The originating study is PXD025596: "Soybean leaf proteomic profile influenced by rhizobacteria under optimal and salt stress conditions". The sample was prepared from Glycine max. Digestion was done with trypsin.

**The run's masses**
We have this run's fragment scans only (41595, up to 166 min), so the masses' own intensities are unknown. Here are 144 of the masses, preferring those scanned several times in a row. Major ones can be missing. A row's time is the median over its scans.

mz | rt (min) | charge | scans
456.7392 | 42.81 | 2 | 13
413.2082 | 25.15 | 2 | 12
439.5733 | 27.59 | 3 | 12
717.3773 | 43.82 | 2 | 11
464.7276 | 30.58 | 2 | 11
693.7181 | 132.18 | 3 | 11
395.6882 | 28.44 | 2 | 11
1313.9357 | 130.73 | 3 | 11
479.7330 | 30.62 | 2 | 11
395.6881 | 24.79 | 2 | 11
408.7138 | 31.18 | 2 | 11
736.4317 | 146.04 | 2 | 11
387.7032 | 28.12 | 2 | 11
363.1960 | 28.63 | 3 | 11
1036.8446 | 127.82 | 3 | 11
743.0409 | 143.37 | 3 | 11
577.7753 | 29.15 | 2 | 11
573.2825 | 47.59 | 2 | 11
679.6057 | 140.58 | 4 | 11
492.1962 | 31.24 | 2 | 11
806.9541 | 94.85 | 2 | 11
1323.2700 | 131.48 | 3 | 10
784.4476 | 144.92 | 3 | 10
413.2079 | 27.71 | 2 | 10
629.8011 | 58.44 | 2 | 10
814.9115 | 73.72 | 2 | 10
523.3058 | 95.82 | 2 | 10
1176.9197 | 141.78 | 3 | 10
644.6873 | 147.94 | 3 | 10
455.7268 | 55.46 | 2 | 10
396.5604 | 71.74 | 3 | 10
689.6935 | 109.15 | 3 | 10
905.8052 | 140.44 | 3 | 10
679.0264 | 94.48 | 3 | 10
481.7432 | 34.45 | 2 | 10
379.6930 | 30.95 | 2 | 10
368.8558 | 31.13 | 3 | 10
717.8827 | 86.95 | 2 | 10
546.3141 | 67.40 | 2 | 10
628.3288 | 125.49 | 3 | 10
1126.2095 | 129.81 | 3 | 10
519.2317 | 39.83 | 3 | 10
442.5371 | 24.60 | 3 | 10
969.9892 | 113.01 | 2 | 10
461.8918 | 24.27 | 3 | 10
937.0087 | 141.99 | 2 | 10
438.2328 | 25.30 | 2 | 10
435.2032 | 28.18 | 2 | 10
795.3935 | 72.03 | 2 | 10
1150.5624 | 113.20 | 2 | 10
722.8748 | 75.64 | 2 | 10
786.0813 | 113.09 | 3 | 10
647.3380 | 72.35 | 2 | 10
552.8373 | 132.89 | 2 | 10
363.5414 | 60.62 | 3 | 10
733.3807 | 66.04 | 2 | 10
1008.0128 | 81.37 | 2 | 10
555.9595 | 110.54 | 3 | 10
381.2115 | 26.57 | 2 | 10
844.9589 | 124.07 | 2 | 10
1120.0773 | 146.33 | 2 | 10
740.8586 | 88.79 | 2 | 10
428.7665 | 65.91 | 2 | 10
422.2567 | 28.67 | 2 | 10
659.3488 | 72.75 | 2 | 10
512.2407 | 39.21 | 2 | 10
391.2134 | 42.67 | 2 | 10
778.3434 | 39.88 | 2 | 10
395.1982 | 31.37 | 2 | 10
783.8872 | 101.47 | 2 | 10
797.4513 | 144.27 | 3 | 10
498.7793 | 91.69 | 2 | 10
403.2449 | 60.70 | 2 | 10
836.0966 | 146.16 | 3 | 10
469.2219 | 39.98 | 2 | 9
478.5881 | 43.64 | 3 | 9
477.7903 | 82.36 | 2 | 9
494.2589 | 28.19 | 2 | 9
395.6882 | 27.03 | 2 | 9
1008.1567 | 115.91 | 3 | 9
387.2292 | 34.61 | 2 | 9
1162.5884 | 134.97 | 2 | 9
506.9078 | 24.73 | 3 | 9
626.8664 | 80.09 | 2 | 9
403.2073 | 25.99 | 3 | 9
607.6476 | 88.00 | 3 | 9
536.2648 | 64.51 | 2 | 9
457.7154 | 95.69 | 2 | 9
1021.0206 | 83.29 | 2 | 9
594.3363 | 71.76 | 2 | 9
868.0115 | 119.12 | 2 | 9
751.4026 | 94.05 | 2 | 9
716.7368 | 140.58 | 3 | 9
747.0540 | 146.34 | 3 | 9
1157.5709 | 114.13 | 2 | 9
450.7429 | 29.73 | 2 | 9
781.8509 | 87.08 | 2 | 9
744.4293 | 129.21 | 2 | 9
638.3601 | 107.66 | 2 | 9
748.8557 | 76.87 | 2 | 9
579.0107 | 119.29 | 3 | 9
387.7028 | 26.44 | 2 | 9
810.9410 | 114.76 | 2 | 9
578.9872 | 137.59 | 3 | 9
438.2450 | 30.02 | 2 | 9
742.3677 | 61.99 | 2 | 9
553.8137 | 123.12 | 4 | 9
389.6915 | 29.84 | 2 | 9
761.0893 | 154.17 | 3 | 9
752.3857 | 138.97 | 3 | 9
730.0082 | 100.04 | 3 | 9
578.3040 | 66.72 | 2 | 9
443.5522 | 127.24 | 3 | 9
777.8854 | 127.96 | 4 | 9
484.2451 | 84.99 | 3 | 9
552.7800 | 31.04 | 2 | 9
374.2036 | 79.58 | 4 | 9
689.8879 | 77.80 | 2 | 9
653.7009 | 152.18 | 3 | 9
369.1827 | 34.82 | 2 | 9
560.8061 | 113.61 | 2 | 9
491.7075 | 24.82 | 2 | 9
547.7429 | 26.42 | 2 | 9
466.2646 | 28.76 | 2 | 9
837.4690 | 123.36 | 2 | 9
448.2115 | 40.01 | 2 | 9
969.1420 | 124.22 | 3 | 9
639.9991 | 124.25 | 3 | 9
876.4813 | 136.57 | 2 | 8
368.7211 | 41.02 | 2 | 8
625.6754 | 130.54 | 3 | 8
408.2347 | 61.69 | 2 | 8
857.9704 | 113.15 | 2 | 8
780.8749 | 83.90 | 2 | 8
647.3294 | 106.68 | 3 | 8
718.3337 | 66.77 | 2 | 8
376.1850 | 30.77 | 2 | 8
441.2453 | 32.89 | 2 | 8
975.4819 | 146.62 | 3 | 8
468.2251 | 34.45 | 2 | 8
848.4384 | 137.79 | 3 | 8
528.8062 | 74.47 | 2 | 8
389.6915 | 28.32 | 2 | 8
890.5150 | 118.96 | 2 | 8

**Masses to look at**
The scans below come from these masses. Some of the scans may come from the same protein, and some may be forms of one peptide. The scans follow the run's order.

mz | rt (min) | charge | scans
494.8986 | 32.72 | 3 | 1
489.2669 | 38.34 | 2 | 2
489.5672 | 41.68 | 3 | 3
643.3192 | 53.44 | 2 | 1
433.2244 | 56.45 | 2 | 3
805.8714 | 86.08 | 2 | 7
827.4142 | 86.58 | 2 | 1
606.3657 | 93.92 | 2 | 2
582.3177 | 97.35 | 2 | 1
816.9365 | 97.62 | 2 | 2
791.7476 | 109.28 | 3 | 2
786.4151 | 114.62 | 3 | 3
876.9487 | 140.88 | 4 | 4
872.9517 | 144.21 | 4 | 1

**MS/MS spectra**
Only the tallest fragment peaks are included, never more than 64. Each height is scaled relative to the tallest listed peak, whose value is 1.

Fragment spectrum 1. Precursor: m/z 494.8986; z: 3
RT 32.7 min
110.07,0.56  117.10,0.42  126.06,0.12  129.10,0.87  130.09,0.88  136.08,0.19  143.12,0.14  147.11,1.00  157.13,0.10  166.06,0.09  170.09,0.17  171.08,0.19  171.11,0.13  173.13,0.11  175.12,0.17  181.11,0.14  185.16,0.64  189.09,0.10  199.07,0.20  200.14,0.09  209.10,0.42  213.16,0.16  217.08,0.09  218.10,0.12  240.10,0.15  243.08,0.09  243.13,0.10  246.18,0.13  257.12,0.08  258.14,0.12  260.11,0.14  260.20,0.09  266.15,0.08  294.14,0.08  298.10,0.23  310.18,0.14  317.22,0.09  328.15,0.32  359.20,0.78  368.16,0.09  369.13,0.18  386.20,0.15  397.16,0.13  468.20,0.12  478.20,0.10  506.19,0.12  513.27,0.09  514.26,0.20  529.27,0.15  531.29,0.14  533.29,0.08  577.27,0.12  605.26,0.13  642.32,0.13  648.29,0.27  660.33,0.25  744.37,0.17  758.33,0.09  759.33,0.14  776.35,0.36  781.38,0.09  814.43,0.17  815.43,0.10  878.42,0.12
Labelled peaks: 110.07 H immonium; 129.10 y(1)-H2O; 130.09 y(1)-NH3; 147.11 y(1); 246.18 y(2); 258.14 y(5)-H2O^2; 260.11 b(2); 317.22 y(3); 369.13 int. C[Carbamidomethyl]HA; 397.16 b(3); 468.20 b(4); 506.19 int. C[Carbamidomethyl]HAH; 533.29 y(5); 577.27 a(5); 605.26 b(5); 781.38 y(7); 814.43 y(8)-CH4SO; 878.42 y(8)
Best hit: VC[Carbamidomethyl]HAHPTM[Oxidation]SEAVK 99%
Protein: Leghemoglobin reductase (LOC100788043, I1MRV6)

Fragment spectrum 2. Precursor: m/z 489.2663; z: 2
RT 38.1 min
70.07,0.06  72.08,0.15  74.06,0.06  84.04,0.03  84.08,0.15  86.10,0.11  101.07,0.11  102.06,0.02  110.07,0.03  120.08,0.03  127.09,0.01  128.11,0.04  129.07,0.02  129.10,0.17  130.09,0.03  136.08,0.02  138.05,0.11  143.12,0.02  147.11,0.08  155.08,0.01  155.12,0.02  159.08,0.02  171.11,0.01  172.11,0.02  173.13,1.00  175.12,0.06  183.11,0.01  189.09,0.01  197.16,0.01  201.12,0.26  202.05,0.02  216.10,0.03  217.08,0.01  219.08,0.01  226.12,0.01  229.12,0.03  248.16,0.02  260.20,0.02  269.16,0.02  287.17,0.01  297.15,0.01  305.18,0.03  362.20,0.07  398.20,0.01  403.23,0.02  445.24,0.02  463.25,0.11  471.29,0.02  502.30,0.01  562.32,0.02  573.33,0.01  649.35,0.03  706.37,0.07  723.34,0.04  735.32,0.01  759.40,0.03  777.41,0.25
Labelled peaks: 72.08 V immonium; 74.06 a(1); 84.08 K-NH3 immonium; 101.07 int. AG-CO; 129.07 int. AG; 129.10 y(1)-H2O; 130.09 y(1)-NH3; 143.12 int. VA-CO; 147.11 y(1); 159.08 int. TG; 171.11 int. VA; 173.13 a(2); 183.11 b(2)-H2O; 201.12 b(2); 216.10 int. AGS; 248.16 y(2); 287.17 y(3)-H2O; 305.18 y(3); 362.20 y(4); 398.20 b(5)-H2O; 445.24 y(5)-H2O; 463.25 y(5); 562.32 y(6); 649.35 y(7); 706.37 y(8); 759.40 y(9)-H2O; 777.41 y(9)
Best hit: TVAGSVTGGTK 99%
Protein: Enoyl reductase (ER) domain-containing protein (LOC100806165, A0A0R0GTU4)

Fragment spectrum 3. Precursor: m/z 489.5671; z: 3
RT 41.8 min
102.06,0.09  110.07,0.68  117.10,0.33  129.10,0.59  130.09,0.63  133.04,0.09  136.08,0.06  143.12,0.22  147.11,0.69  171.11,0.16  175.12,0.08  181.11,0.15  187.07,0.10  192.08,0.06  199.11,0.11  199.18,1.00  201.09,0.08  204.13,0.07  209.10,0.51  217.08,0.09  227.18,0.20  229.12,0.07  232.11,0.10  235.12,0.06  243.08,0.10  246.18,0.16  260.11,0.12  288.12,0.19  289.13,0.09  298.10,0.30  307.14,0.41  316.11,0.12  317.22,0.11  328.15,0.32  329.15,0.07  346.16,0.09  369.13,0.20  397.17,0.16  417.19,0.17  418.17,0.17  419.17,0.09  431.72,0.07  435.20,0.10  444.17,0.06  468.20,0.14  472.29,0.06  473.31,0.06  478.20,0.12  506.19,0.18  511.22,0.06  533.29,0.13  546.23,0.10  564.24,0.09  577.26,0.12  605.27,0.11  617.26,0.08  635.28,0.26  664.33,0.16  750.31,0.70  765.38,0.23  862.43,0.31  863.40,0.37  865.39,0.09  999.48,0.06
Against scan 1, this peptide measures about 15.99 Da lighter. The peaks in common include that scan's b(2), b(3), b(4), b(5), y(1), y(2), y(3) and y(5). Moved by the same mass: scan 1's y(7) to 765.38, y(8) to 862.43.
Labelled peaks: 102.06 E immonium; 110.07 H immonium; 129.10 y(1)-H2O; 130.09 y(1)-NH3; 133.04 C(cam) immonium; 147.11 y(1); 232.11 a(2); 246.18 y(2); 260.11 b(2); 288.12 int. SEA; 317.22 y(3); 346.16 int. HAH; 369.13 int. C[Carbamidomethyl]HA; 397.17 b(3); 431.72 y(8)^2; 468.20 b(4); 506.19 int. C[Carbamidomethyl]HAH; 511.22 b(9)^2; 533.29 y(5); 577.26 a(5); 605.27 b(5); 617.26 int. PTMSEA; 664.33 y(6); 765.38 y(7); 862.43 y(8); 999.48 y(9)
Best hit: VC[Carbamidomethyl]HAHPTMSEAVK 99%
Protein: Leghemoglobin reductase (LOC100788043, I1MRV6)
Likely co-fragmented peptide: ILDAEQC[Carbamidomethyl]K [z=2] - 227.18 b(2); 307.14 y(2); 435.20 y(3); 564.24 y(4); 635.28 y(5); 750.31 y(6)

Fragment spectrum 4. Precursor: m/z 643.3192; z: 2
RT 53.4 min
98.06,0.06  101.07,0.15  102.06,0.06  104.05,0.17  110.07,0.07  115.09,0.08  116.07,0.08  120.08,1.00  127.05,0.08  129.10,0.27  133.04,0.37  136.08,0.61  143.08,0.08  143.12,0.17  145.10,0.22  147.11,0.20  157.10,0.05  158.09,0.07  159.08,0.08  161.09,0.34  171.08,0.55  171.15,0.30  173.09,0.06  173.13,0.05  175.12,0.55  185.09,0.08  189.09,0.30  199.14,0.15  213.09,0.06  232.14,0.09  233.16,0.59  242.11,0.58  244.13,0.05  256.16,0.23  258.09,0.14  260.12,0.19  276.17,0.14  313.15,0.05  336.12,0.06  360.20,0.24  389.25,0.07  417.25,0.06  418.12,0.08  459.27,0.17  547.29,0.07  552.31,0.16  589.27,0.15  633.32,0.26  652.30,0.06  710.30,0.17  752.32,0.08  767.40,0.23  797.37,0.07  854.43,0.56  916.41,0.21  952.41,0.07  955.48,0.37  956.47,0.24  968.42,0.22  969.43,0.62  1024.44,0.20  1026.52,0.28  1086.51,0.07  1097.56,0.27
Labelled peaks: 101.07 Q immonium; 136.08 Y immonium; 158.09 y(1)-NH3; 161.09 a(2); 171.08 b(2)-H2O; 175.12 y(1); 189.09 b(2); 242.11 b(3)-H2O; 244.13 int. AAT; 260.12 b(3); 276.17 y(2); 313.15 b(4)-H2O; 389.25 y(3); 552.31 y(4); 767.40 y(6); 854.43 y(7); 955.48 y(8); 1026.52 y(9); 1097.56 y(10)
Best hit: TSAATSSQYLTR 90%
Protein: Protein ROOT HAIR DEFECTIVE 3 homolog (LOC100791046, I1L0C5)

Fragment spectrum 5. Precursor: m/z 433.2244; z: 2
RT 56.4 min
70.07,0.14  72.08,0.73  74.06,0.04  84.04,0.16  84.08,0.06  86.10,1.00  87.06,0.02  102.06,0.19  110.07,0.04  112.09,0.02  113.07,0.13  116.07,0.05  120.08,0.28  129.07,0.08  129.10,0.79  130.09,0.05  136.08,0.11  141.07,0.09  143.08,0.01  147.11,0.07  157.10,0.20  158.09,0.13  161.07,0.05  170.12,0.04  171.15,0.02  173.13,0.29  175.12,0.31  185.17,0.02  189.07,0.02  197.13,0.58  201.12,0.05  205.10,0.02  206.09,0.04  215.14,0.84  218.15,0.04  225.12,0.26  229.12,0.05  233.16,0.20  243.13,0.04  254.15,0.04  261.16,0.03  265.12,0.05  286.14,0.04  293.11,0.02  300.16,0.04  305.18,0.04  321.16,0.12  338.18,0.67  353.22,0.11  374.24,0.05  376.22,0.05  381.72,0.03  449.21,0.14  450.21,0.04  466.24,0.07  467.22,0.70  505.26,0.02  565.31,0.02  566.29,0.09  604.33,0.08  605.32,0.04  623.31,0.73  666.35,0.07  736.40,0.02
Labelled peaks: 72.08 V immonium; 84.04 E-H2O immonium; 86.10 L/I immonium; 102.06 a(1); 112.09 R-NH3 immonium; 129.10 int. GV-CO; 136.08 Y immonium; 157.10 int. GV; 158.09 y(1)-NH3; 175.12 y(1); 201.12 int. VE-CO; 215.14 a(2); 225.12 b(2)-H2O; 229.12 int. VE; 243.13 b(2); 265.12 int. EY-CO; 286.14 int. GVE; 293.11 int. EY; 300.16 b(3); 321.16 y(2)-NH3; 338.18 y(2); 449.21 y(3)-H2O; 467.22 y(3); 566.29 y(4); 623.31 y(5); 736.40 y(6)
Best hit: ELGVEYR 99%
Protein: Leghemoglobin reductase (LOC100788043, I1MRV6)
Likely co-fragmented peptide: FIVEASAK [z=2] - 147.11 y(1); 218.15 y(2); 261.16 b(2); 305.18 y(3); 376.22 y(4); 505.26 y(5); 604.33 y(6)

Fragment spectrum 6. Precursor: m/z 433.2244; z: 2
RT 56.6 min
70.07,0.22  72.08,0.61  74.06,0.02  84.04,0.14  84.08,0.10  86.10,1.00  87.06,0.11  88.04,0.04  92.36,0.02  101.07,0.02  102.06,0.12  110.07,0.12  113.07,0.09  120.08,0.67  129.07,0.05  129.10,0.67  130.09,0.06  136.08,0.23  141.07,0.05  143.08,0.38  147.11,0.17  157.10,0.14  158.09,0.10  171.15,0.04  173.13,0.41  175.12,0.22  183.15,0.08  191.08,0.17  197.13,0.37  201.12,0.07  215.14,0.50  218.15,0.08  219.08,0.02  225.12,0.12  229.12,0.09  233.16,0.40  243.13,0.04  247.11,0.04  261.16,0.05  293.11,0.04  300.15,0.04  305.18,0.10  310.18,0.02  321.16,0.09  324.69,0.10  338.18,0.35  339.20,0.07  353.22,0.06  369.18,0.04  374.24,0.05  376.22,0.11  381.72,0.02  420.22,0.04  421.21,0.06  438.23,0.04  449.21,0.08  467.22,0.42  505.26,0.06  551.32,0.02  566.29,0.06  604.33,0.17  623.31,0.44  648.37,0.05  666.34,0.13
The same precursor as scan 5 and at about the same time. Shared peaks include that scan's b(2), b(3), y(1), y(2), y(3), y(4) and y(5).
Labelled peaks: 72.08 V immonium; 84.04 E-H2O immonium; 86.10 L/I immonium; 102.06 a(1); 129.10 int. GV-CO; 136.08 Y immonium; 157.10 int. GV; 158.09 y(1)-NH3; 175.12 y(1); 201.12 int. VE-CO; 215.14 a(2); 225.12 b(2)-H2O; 229.12 int. VE; 243.13 b(2); 293.11 int. EY; 300.15 b(3); 321.16 y(2)-NH3; 338.18 y(2); 449.21 y(3)-H2O; 467.22 y(3); 566.29 y(4); 623.31 y(5)
Best hit: ELGVEYR 98%
Protein: Leghemoglobin reductase (LOC100788043, I1MRV6)
Likely co-fragmented peptide: FIVEASAK [z=2] - 147.11 y(1); 218.15 y(2); 261.16 b(2); 305.18 y(3); 376.22 y(4); 505.26 y(5); 604.33 y(6)

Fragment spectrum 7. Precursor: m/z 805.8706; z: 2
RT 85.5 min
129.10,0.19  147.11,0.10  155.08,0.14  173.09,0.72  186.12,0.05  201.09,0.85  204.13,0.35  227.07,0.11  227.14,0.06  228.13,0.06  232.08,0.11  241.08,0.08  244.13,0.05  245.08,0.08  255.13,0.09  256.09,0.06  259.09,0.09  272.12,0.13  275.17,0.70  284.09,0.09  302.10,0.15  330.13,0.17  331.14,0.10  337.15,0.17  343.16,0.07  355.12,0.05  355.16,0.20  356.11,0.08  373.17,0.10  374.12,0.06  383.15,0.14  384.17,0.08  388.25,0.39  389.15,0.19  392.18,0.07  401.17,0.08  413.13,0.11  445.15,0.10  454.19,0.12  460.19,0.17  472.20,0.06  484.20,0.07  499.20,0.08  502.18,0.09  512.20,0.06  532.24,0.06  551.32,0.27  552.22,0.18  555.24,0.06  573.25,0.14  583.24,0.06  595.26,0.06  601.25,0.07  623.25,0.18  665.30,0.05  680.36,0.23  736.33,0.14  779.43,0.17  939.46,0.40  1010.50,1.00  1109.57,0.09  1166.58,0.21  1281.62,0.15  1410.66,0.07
Labelled peaks: 129.10 y(1)-H2O; 147.11 y(1); 173.09 a(2); 186.12 y(2)-H2O; 201.09 b(2); 204.13 y(2); 227.07 int. ED-H2O; 228.13 int. GVA; 232.08 int. AC[Carbamidomethyl]; 241.08 int. EE-H2O; 245.08 int. ED; 259.09 int. EE; 272.12 int. DGV; 275.17 y(3); 284.09 int. EDG-H2O; 302.10 int. EDG; 330.13 b(3); 331.14 int. VAC[Carbamidomethyl]; 343.16 int. DGVA; 356.11 int. EED-H2O; 374.12 int. EED; 388.25 y(4); 389.15 int. C[Carbamidomethyl]VE; 392.18 int. VEY; 401.17 int. EDGV; 445.15 b(4); 460.19 int. AC[Carbamidomethyl]VE; 502.18 b(5); 551.32 y(5); 552.22 int. C[Carbamidomethyl]VEY; 573.25 a(6); 583.24 b(6)-H2O; 601.25 b(6); 680.36 y(6); 779.43 y(7); 939.46 y(8); 1010.50 y(9); 1109.57 y(10); 1166.58 y(11); 1281.62 y(12); 1410.66 y(13)
Best hit: AEEDGVAC[Carbamidomethyl]VEYIAGK 99%
Protein: Leghemoglobin reductase (LOC100788043, I1MRV6)

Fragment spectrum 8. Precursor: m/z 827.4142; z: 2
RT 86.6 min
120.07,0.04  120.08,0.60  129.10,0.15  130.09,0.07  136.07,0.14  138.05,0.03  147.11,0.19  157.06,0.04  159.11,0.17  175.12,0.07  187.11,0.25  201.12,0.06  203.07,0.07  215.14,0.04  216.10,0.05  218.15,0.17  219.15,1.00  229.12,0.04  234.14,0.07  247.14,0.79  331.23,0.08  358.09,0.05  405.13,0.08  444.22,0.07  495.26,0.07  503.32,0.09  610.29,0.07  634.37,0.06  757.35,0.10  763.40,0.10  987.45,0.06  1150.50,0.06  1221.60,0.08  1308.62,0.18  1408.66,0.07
Labelled peaks: 120.08 F immonium; 129.10 y(1)-H2O; 130.09 y(1)-NH3; 147.11 y(1); 159.11 int. VS-CO; 187.11 int. VS; 201.12 y(2)-NH3; 218.15 y(2); 219.15 a(2); 247.14 b(2); 331.23 y(3); 503.32 y(5); 634.37 y(6); 763.40 y(7); 1221.60 y(11); 1308.62 y(12)
Best hit: FVVSSNQEEMTALAK 99%
Protein: Enoyl reductase (ER) domain-containing protein (LOC100806165, A0A0R0GTU4)

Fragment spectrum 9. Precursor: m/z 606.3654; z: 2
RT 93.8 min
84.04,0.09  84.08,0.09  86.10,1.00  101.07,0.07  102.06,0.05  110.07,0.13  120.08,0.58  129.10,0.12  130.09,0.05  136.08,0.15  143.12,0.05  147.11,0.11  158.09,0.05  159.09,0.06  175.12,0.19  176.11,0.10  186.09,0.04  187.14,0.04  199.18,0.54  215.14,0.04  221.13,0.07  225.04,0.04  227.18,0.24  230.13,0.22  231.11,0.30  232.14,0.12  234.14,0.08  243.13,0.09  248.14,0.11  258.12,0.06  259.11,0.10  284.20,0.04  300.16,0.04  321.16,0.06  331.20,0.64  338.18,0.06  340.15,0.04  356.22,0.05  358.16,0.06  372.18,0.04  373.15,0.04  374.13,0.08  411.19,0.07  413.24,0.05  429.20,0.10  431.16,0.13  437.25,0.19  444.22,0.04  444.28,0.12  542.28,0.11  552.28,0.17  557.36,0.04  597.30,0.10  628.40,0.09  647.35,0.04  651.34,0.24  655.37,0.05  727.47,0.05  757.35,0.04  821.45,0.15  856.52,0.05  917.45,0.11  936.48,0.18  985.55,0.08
Labelled peaks: 84.04 E-H2O immonium; 84.08 K-NH3 immonium; 86.10 L/I immonium; 102.06 E immonium; 129.10 y(1)-H2O; 130.09 y(1)-NH3; 147.11 y(1); 199.18 a(2); 227.18 b(2); 234.14 y(2); 284.20 int. VAI; 300.16 int. EVA; 331.20 y(3); 340.15 int. EEV-H2O; 356.22 b(3); 358.16 int. EEV; 372.18 int. LEE; 413.24 int. EVAI; 429.20 int. EEVA; 444.28 y(4); 557.36 y(5); 628.40 y(6); 655.37 b(6); 727.47 y(7); 856.52 y(8); 985.55 y(9)
Best hit: LLEEVAIIPSK 99%
Protein: 40S ribosomal protein S17 (LOC100527036, C6T336)

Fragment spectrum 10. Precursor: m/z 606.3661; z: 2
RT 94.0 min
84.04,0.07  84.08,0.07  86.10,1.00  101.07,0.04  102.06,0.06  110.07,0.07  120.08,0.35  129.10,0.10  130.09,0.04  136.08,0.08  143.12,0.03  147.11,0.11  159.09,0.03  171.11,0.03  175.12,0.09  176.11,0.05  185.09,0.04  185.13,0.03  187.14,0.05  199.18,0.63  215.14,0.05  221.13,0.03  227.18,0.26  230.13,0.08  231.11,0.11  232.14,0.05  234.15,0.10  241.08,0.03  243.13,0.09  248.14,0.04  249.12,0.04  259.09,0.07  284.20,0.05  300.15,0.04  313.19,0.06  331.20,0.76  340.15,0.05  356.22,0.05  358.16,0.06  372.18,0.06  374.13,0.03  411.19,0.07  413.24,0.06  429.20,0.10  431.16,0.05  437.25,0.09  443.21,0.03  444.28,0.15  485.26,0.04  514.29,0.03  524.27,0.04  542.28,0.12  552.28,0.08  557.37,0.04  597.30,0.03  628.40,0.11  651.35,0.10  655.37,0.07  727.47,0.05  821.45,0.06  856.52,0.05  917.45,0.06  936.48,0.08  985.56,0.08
Same precursor as scan 9 and at about the same time. The peaks in common include that scan's y(2), y(3), y(4), y(5), y(6), y(7), y(8) and y(9).
Labelled peaks: 84.04 E-H2O immonium; 84.08 K-NH3 immonium; 86.10 L/I immonium; 102.06 E immonium; 129.10 y(1)-H2O; 130.09 y(1)-NH3; 143.12 int. VA-CO; 147.11 y(1); 171.11 int. VA; 185.09 int. PS; 185.13 int. AI; 199.18 a(2); 215.14 int. LE-CO; 227.18 b(2); 234.15 y(2); 241.08 int. EE-H2O; 243.13 int. LE; 259.09 int. EE; 284.20 int. VAI; 300.15 int. EVA; 313.19 y(3)-H2O; 331.20 y(3); 340.15 int. EEV-H2O; 356.22 b(3); 358.16 int. EEV; 372.18 int. LEE; 413.24 int. EVAI; 429.20 int. EEVA; 444.28 y(4); 485.26 b(4); 557.37 y(5); 628.40 y(6); 655.37 b(6); 727.47 y(7); 856.52 y(8); 985.56 y(9)
Best hit: LLEEVAIIPSK 99%
Protein: 40S ribosomal protein S17 (LOC100527036, C6T336)

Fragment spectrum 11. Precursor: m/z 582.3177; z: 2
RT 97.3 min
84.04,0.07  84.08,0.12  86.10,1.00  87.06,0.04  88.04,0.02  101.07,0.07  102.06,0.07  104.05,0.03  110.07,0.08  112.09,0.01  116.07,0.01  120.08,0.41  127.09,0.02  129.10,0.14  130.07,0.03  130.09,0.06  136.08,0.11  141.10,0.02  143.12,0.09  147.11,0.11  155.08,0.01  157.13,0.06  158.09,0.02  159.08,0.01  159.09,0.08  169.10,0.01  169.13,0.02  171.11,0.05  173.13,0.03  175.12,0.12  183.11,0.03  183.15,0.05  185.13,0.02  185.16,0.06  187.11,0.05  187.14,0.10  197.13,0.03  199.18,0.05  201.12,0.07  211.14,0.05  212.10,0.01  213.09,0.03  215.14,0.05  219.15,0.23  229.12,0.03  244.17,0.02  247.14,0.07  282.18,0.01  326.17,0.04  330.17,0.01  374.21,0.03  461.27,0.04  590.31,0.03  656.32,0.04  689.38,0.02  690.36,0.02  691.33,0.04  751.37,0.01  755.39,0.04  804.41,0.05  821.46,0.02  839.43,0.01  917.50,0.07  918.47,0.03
Labelled peaks: 84.04 E-H2O immonium; 84.08 K-NH3 immonium; 86.10 L/I immonium; 87.06 N immonium; 88.04 D immonium; 102.06 E immonium; 120.08 F immonium; 129.10 y(1)-H2O; 130.09 y(1)-NH3; 147.11 y(1); 173.13 int. SL-CO; 183.11 int. SL-H2O; 201.12 int. SL; 219.15 a(2); 229.12 int. ID; 247.14 b(2); 461.27 y(4); 590.31 y(5); 689.38 y(6); 804.41 y(7); 917.50 y(8)
Best hit: FVIDVENSLK 99%
Protein: Enoyl reductase (ER) domain-containing protein (LOC100806165, A0A0R0GTU4)

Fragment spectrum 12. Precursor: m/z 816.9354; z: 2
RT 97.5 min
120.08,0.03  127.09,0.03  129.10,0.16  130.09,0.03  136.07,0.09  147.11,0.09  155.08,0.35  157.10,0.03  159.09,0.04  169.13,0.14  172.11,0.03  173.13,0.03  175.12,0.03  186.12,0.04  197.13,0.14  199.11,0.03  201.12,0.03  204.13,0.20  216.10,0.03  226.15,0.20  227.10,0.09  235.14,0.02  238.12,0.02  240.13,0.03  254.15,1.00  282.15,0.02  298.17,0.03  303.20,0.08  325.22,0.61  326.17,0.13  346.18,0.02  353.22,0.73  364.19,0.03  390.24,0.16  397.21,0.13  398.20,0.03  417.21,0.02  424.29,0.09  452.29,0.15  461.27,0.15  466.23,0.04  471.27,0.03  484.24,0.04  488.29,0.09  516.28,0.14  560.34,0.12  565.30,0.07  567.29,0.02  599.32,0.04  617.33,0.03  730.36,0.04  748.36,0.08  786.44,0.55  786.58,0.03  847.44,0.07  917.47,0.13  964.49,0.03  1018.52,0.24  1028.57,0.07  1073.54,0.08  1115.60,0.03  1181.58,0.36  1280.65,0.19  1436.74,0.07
Labelled peaks: 127.09 int. PG-CO; 129.10 y(1)-H2O; 130.09 y(1)-NH3; 136.07 Y immonium; 147.11 y(1); 155.08 int. PG; 157.10 int. GV; 169.13 a(2); 186.12 y(2)-H2O; 197.13 b(2); 199.11 int. PE-CO; 204.13 y(2); 226.15 a(3); 227.10 int. PE; 254.15 b(3); 303.20 y(3); 325.22 a(4); 326.17 int. PEV; 346.18 int. VYT-H2O; 353.22 b(4); 364.19 int. VYT; 390.24 y(4); 397.21 int. PEVA; 424.29 a(5); 452.29 b(5); 461.27 y(5); 484.24 int. PEVAS; 516.28 int. PGVVY; 560.34 y(6); 617.33 int. PGVVYT; 786.44 y(8); 847.44 b(8); 917.47 y(9); 1018.52 y(10); 1073.54 b(10); 1181.58 y(11); 1280.65 y(12); 1436.74 y(14)
Best hit: VPGVVYTMPEVASVGK 99%
Protein: Leghemoglobin reductase (LOC100788043, I1MRV6)

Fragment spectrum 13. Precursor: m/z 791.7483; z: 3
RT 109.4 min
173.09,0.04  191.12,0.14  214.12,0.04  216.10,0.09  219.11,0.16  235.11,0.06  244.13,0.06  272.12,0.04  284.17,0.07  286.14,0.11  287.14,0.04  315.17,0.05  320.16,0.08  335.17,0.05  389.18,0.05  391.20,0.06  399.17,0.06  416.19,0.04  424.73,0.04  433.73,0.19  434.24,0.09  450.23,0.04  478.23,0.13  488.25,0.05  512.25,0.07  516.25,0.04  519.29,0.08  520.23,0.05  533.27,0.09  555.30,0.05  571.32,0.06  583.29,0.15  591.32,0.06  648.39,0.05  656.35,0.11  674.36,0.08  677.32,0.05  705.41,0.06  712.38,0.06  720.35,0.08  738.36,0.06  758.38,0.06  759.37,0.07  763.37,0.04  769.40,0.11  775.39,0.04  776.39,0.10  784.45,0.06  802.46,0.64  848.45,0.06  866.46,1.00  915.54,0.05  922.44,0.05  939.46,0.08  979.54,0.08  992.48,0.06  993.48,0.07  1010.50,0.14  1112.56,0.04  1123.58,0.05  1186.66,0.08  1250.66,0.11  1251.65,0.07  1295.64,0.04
Labelled peaks: 173.09 int. AT; 191.12 a(2); 214.12 int. NV; 216.10 int. TN; 219.11 b(2); 235.11 int. YA; 244.13 int. VSG; 272.12 int. GDV; 284.17 y(2); 286.14 int. IGD; 287.14 int. ATN; 315.17 int. TNV; 320.16 b(3); 391.20 int. GVYA; 399.17 int. PGPM[Oxidation]; 416.19 b(4)-H2O; 433.73 y(8)^2; 512.25 int. PGPM[Oxidation]L; 516.25 b(5)-NH3; 533.27 b(5); 583.29 int. PGPM[Oxidation]LA; 648.39 y(6)-CH4SO; 677.32 b(7); 712.38 y(6); 758.38 b(8)-H2O; 759.37 b(8)-NH3; 769.40 y(7); 776.39 b(8); 802.46 y(8)-CH4SO; 866.46 y(8); 915.54 y(9)-CH4SO; 922.44 b(9)-NH3; 939.46 b(9); 979.54 y(9); 992.48 b(10)-H2O; 993.48 b(10)-NH3; 1010.50 b(10); 1123.58 b(11); 1186.66 y(12)-CH4SO; 1250.66 y(12); 1295.64 b(13)
Best hit: FATNVSGVYAIGDVIPGPM[Oxidation]LAHK 99%
Protein: Leghemoglobin reductase (LOC100788043, I1MRV6)

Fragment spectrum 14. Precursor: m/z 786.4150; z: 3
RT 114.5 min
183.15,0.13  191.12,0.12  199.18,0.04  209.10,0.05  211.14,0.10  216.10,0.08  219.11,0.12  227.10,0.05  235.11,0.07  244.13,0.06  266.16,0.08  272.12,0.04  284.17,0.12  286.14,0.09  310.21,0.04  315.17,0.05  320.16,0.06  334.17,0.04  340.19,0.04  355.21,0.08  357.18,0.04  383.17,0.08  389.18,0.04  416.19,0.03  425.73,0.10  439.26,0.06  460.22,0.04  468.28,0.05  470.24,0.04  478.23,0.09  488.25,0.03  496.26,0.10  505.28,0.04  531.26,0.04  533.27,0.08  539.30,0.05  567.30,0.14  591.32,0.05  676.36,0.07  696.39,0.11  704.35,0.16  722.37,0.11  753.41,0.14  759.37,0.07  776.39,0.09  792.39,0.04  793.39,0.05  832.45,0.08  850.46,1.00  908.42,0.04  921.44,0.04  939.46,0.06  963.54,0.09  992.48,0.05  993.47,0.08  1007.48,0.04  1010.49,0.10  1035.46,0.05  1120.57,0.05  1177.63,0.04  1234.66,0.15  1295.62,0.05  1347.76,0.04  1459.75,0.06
Against scan 13, this peptide measures about 16.00 Da lighter. Shared peaks include scan 13's b(2), b(3), b(5), b(8), b(9), b(10), b(13) and y(2). Shifted by that mass, divided by the ion's charge: that scan's y(6) to 696.39, y(7) to 753.41, y(8) to 850.46, y(8)^2 to 425.73, y(9) to 963.54.
Labelled peaks: 183.15 int. IP-CO; 191.12 a(2); 209.10 int. AH; 211.14 int. IP; 216.10 int. TN; 219.11 b(2); 235.11 int. YA; 244.13 int. VSG; 266.16 y(2)-H2O; 272.12 int. GDV; 284.17 y(2); 286.14 int. IGD; 310.21 int. VIP; 315.17 int. TNV; 320.16 b(3); 334.17 int. VYA; 355.21 y(3); 383.17 int. PGPM; 416.19 b(4)-H2O; 425.73 y(8)^2; 496.26 int. PGPML; 505.28 a(5); 533.27 b(5); 567.30 int. PGPMLA; 696.39 y(6); 753.41 y(7); 759.37 b(8)-NH3; 776.39 b(8); 832.45 y(16)-NH3^2; 850.46 y(8); 921.44 b(9)-H2O; 939.46 b(9); 963.54 y(9); 992.48 b(10)-H2O; 993.47 b(10)-NH3; 1010.49 b(10); 1234.66 y(12); 1295.62 b(13); 1347.76 y(13)
Best hit: FATNVSGVYAIGDVIPGPMLAHK 99%
Protein: Leghemoglobin reductase (LOC100788043, I1MRV6)

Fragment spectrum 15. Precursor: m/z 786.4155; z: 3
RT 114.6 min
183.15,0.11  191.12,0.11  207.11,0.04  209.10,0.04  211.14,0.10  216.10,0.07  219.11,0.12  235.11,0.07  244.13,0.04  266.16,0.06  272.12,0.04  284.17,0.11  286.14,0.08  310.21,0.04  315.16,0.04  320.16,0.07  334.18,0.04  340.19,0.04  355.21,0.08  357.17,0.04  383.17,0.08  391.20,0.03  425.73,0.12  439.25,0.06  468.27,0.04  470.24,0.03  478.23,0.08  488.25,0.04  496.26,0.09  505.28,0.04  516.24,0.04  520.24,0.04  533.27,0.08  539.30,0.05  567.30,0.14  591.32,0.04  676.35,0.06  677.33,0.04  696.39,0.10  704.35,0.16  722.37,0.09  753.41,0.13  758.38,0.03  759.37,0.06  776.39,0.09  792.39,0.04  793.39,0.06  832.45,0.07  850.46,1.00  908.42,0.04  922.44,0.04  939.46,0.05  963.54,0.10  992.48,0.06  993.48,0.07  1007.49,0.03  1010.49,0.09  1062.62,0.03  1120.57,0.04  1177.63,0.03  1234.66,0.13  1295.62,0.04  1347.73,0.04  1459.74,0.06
Same precursor as scan 14 and at about the same time. Recurring here: that scan's y(3), y(6), y(7), y(8), y(8)^2, y(9), y(12) and y(13).
Labelled peaks: 183.15 int. IP-CO; 191.12 a(2); 207.11 int. YA-CO; 209.10 int. AH; 211.14 int. IP; 216.10 int. TN; 219.11 b(2); 235.11 int. YA; 244.13 int. VSG; 266.16 y(2)-H2O; 272.12 int. GDV; 284.17 y(2); 286.14 int. IGD; 310.21 int. VIP; 315.16 int. TNV; 320.16 b(3); 334.18 int. VYA; 340.19 y(6)-NH3^2; 355.21 y(3); 357.17 int. AIGD; 383.17 int. PGPM; 391.20 int. GVYA; 425.73 y(8)^2; 496.26 int. PGPML; 505.28 a(5); 516.24 b(5)-NH3; 533.27 b(5); 567.30 int. PGPMLA; 696.39 y(6); 753.41 y(7); 758.38 b(8)-H2O; 759.37 b(8)-NH3; 776.39 b(8); 832.45 y(16)-NH3^2; 850.46 y(8); 922.44 b(9)-NH3; 939.46 b(9); 963.54 y(9); 992.48 b(10)-H2O; 993.48 b(10)-NH3; 1010.49 b(10); 1062.62 y(10); 1177.63 y(11); 1234.66 y(12); 1295.62 b(13); 1347.73 y(13)
Best hit: FATNVSGVYAIGDVIPGPMLAHK 99%
Protein: Leghemoglobin reductase (LOC100788043, I1MRV6)

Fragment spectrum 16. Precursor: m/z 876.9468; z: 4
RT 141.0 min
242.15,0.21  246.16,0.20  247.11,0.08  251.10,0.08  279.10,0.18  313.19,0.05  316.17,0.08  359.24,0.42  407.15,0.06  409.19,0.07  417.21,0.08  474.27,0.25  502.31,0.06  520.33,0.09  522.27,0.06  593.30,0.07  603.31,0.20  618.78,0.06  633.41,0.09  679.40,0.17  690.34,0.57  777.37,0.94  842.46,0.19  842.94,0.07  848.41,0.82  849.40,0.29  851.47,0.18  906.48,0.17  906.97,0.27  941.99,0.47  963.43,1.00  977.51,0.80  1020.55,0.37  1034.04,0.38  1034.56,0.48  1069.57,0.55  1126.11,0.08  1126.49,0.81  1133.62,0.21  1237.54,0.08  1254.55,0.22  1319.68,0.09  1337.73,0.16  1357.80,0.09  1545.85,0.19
Labelled peaks: 242.15 int. LQ; 246.16 y(2); 251.10 int. YD-CO; 279.10 int. YD; 313.19 int. ALQ; 359.24 y(3); 407.15 int. QYD; 474.27 y(4); 502.31 b(5)-H2O; 520.33 b(5); 603.31 y(5); 618.78 y(11)-H2O^2; 633.41 b(6); 690.34 y(6); 777.37 y(7); 848.41 y(8); 851.47 b(8); 906.48 b(17)^2; 906.97 b(17)^2+i; 941.99 b(18)^2; 963.43 y(9); 977.51 b(19)^2; 1034.04 b(20)^2; 1069.57 b(21)^2; 1126.11 b(22)^2; 1126.49 y(10); 1133.62 b(11); 1237.54 y(11)-NH3; 1254.55 y(11); 1319.68 b(13); 1545.85 b(15)
Best hit: ILGVHIM[Oxidation]APNAGELIHEAAIALQYDASSEDIAR 99%
Protein: Leghemoglobin reductase (LOC100788043, I1MRV6)

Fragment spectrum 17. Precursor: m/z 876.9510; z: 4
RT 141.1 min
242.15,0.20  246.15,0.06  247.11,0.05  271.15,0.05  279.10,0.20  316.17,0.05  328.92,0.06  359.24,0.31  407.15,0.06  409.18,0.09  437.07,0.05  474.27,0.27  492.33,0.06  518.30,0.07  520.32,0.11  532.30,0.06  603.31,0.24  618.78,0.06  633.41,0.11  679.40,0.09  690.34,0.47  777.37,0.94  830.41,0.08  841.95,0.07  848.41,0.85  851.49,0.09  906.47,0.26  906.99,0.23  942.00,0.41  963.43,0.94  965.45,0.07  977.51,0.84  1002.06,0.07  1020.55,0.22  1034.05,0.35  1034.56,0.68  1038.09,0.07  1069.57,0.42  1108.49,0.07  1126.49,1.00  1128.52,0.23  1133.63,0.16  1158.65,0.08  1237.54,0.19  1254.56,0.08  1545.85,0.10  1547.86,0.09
The same precursor as scan 16 and at about the same time. Shared peaks include that scan's y(4), y(5), y(6), y(7), y(8), y(9), y(10) and y(11).
Labelled peaks: 242.15 int. LQ; 246.15 y(2); 279.10 int. YD; 359.24 y(3); 407.15 int. QYD; 409.18 int. HEAA; 474.27 y(4); 492.33 a(5); 520.32 b(5); 603.31 y(5); 618.78 y(11)-H2O^2; 633.41 b(6); 690.34 y(6); 777.37 y(7); 830.41 y(8)-H2O; 841.95 b(16)^2; 848.41 y(8); 851.49 b(8); 906.47 b(17)^2; 942.00 b(18)^2; 963.43 y(9); 977.51 b(19)^2; 1034.05 b(20)^2; 1034.56 b(20)^2+i; 1069.57 b(21)^2; 1108.49 y(10)-H2O; 1126.49 y(10); 1133.63 b(11); 1237.54 y(11)-NH3; 1254.56 y(11); 1545.85 b(15)
Best hit: ILGVHIM[Oxidation]APNAGELIHEAAIALQYDASSEDIAR 99%
Protein: Leghemoglobin reductase (LOC100788043, I1MRV6)

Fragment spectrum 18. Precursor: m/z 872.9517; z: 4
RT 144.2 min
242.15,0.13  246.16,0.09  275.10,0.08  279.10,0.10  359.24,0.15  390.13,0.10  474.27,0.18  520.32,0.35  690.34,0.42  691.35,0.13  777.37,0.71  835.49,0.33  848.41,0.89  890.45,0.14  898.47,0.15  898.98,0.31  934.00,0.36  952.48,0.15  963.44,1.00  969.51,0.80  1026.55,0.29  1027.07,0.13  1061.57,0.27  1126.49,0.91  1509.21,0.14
Compared with scan 16, the neutral mass is about 15.98 Da lighter. Shared peaks include scan 16's y(2), y(3), y(4), y(6), y(7), y(8), y(9) and y(10). Moved by the same mass, divided by the ion's charge: scan 16's b(8) to 835.49, b(17)^2 to 898.47, b(18)^2 to 934.00, b(19)^2 to 969.51, b(21)^2 to 1061.57.
Labelled peaks: 242.15 int. LQ; 246.16 y(2); 279.10 int. YD; 359.24 y(3); 474.27 y(4); 520.32 b(5); 690.34 y(6); 777.37 y(7); 835.49 b(8); 848.41 y(8); 898.47 b(17)^2; 898.98 b(17)^2+i; 934.00 b(18)^2; 963.44 y(9); 969.51 b(19)^2; 1061.57 b(21)^2; 1126.49 y(10)
Best hit: ILGVHIMAPNAGELIHEAAIALQYDASSEDIAR 90%
Protein: Leghemoglobin reductase (LOC100788043, I1MRV6)

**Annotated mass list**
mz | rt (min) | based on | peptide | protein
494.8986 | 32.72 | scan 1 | VC[Carbamidomethyl]HAHPTM[Oxidation]SEAVK | Leghemoglobin reductase (I1MRV6)
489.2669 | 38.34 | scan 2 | TVAGSVTGGTK | Enoyl reductase (ER) domain-containing protein (A0A0R0GTU4)
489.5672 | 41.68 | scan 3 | VC[Carbamidomethyl]HAHPTMSEAVK | Leghemoglobin reductase (I1MRV6)
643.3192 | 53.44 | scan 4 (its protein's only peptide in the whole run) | TSAATSSQYLTR | Protein ROOT HAIR DEFECTIVE 3 homolog (I1L0C5) (rests on one peptide)
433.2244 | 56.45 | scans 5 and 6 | ELGVEYR | Leghemoglobin reductase (I1MRV6)
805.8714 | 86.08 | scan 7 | AEEDGVAC[Carbamidomethyl]VEYIAGK | Leghemoglobin reductase (I1MRV6)
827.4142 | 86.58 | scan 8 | FVVSSNQEEMTALAK | Enoyl reductase (ER) domain-containing protein (A0A0R0GTU4)
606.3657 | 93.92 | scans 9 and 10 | LLEEVAIIPSK | 40S ribosomal protein S17 (C6T336)
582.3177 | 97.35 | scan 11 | FVIDVENSLK | Enoyl reductase (ER) domain-containing protein (A0A0R0GTU4)
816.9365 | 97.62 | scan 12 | VPGVVYTMPEVASVGK | Leghemoglobin reductase (I1MRV6)
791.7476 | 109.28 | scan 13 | FATNVSGVYAIGDVIPGPM[Oxidation]LAHK | Leghemoglobin reductase (I1MRV6)
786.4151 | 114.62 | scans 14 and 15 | FATNVSGVYAIGDVIPGPMLAHK | Leghemoglobin reductase (I1MRV6)
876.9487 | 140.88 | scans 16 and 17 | ILGVHIM[Oxidation]APNAGELIHEAAIALQYDASSEDIAR | Leghemoglobin reductase (I1MRV6)
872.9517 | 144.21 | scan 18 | ILGVHIMAPNAGELIHEAAIALQYDASSEDIAR | Leghemoglobin reductase (I1MRV6)

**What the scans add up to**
- Scans 1, 3, 5, 6, 7, 12, 13, 14, 15, 16, 17 and 18: 6 peptides of Leghemoglobin reductase (LOC100788043, I1MRV6). These scans cover residues 335-372, 381-396, 403-409 and 442-487 of its 500 residues.
- Scans 2, 8 and 11: 3 peptides of Enoyl reductase (ER) domain-containing protein (LOC100806165, A0A0R0GTU4). These scans cover residues 230-244, 294-304 and 346-355 of its 357 residues.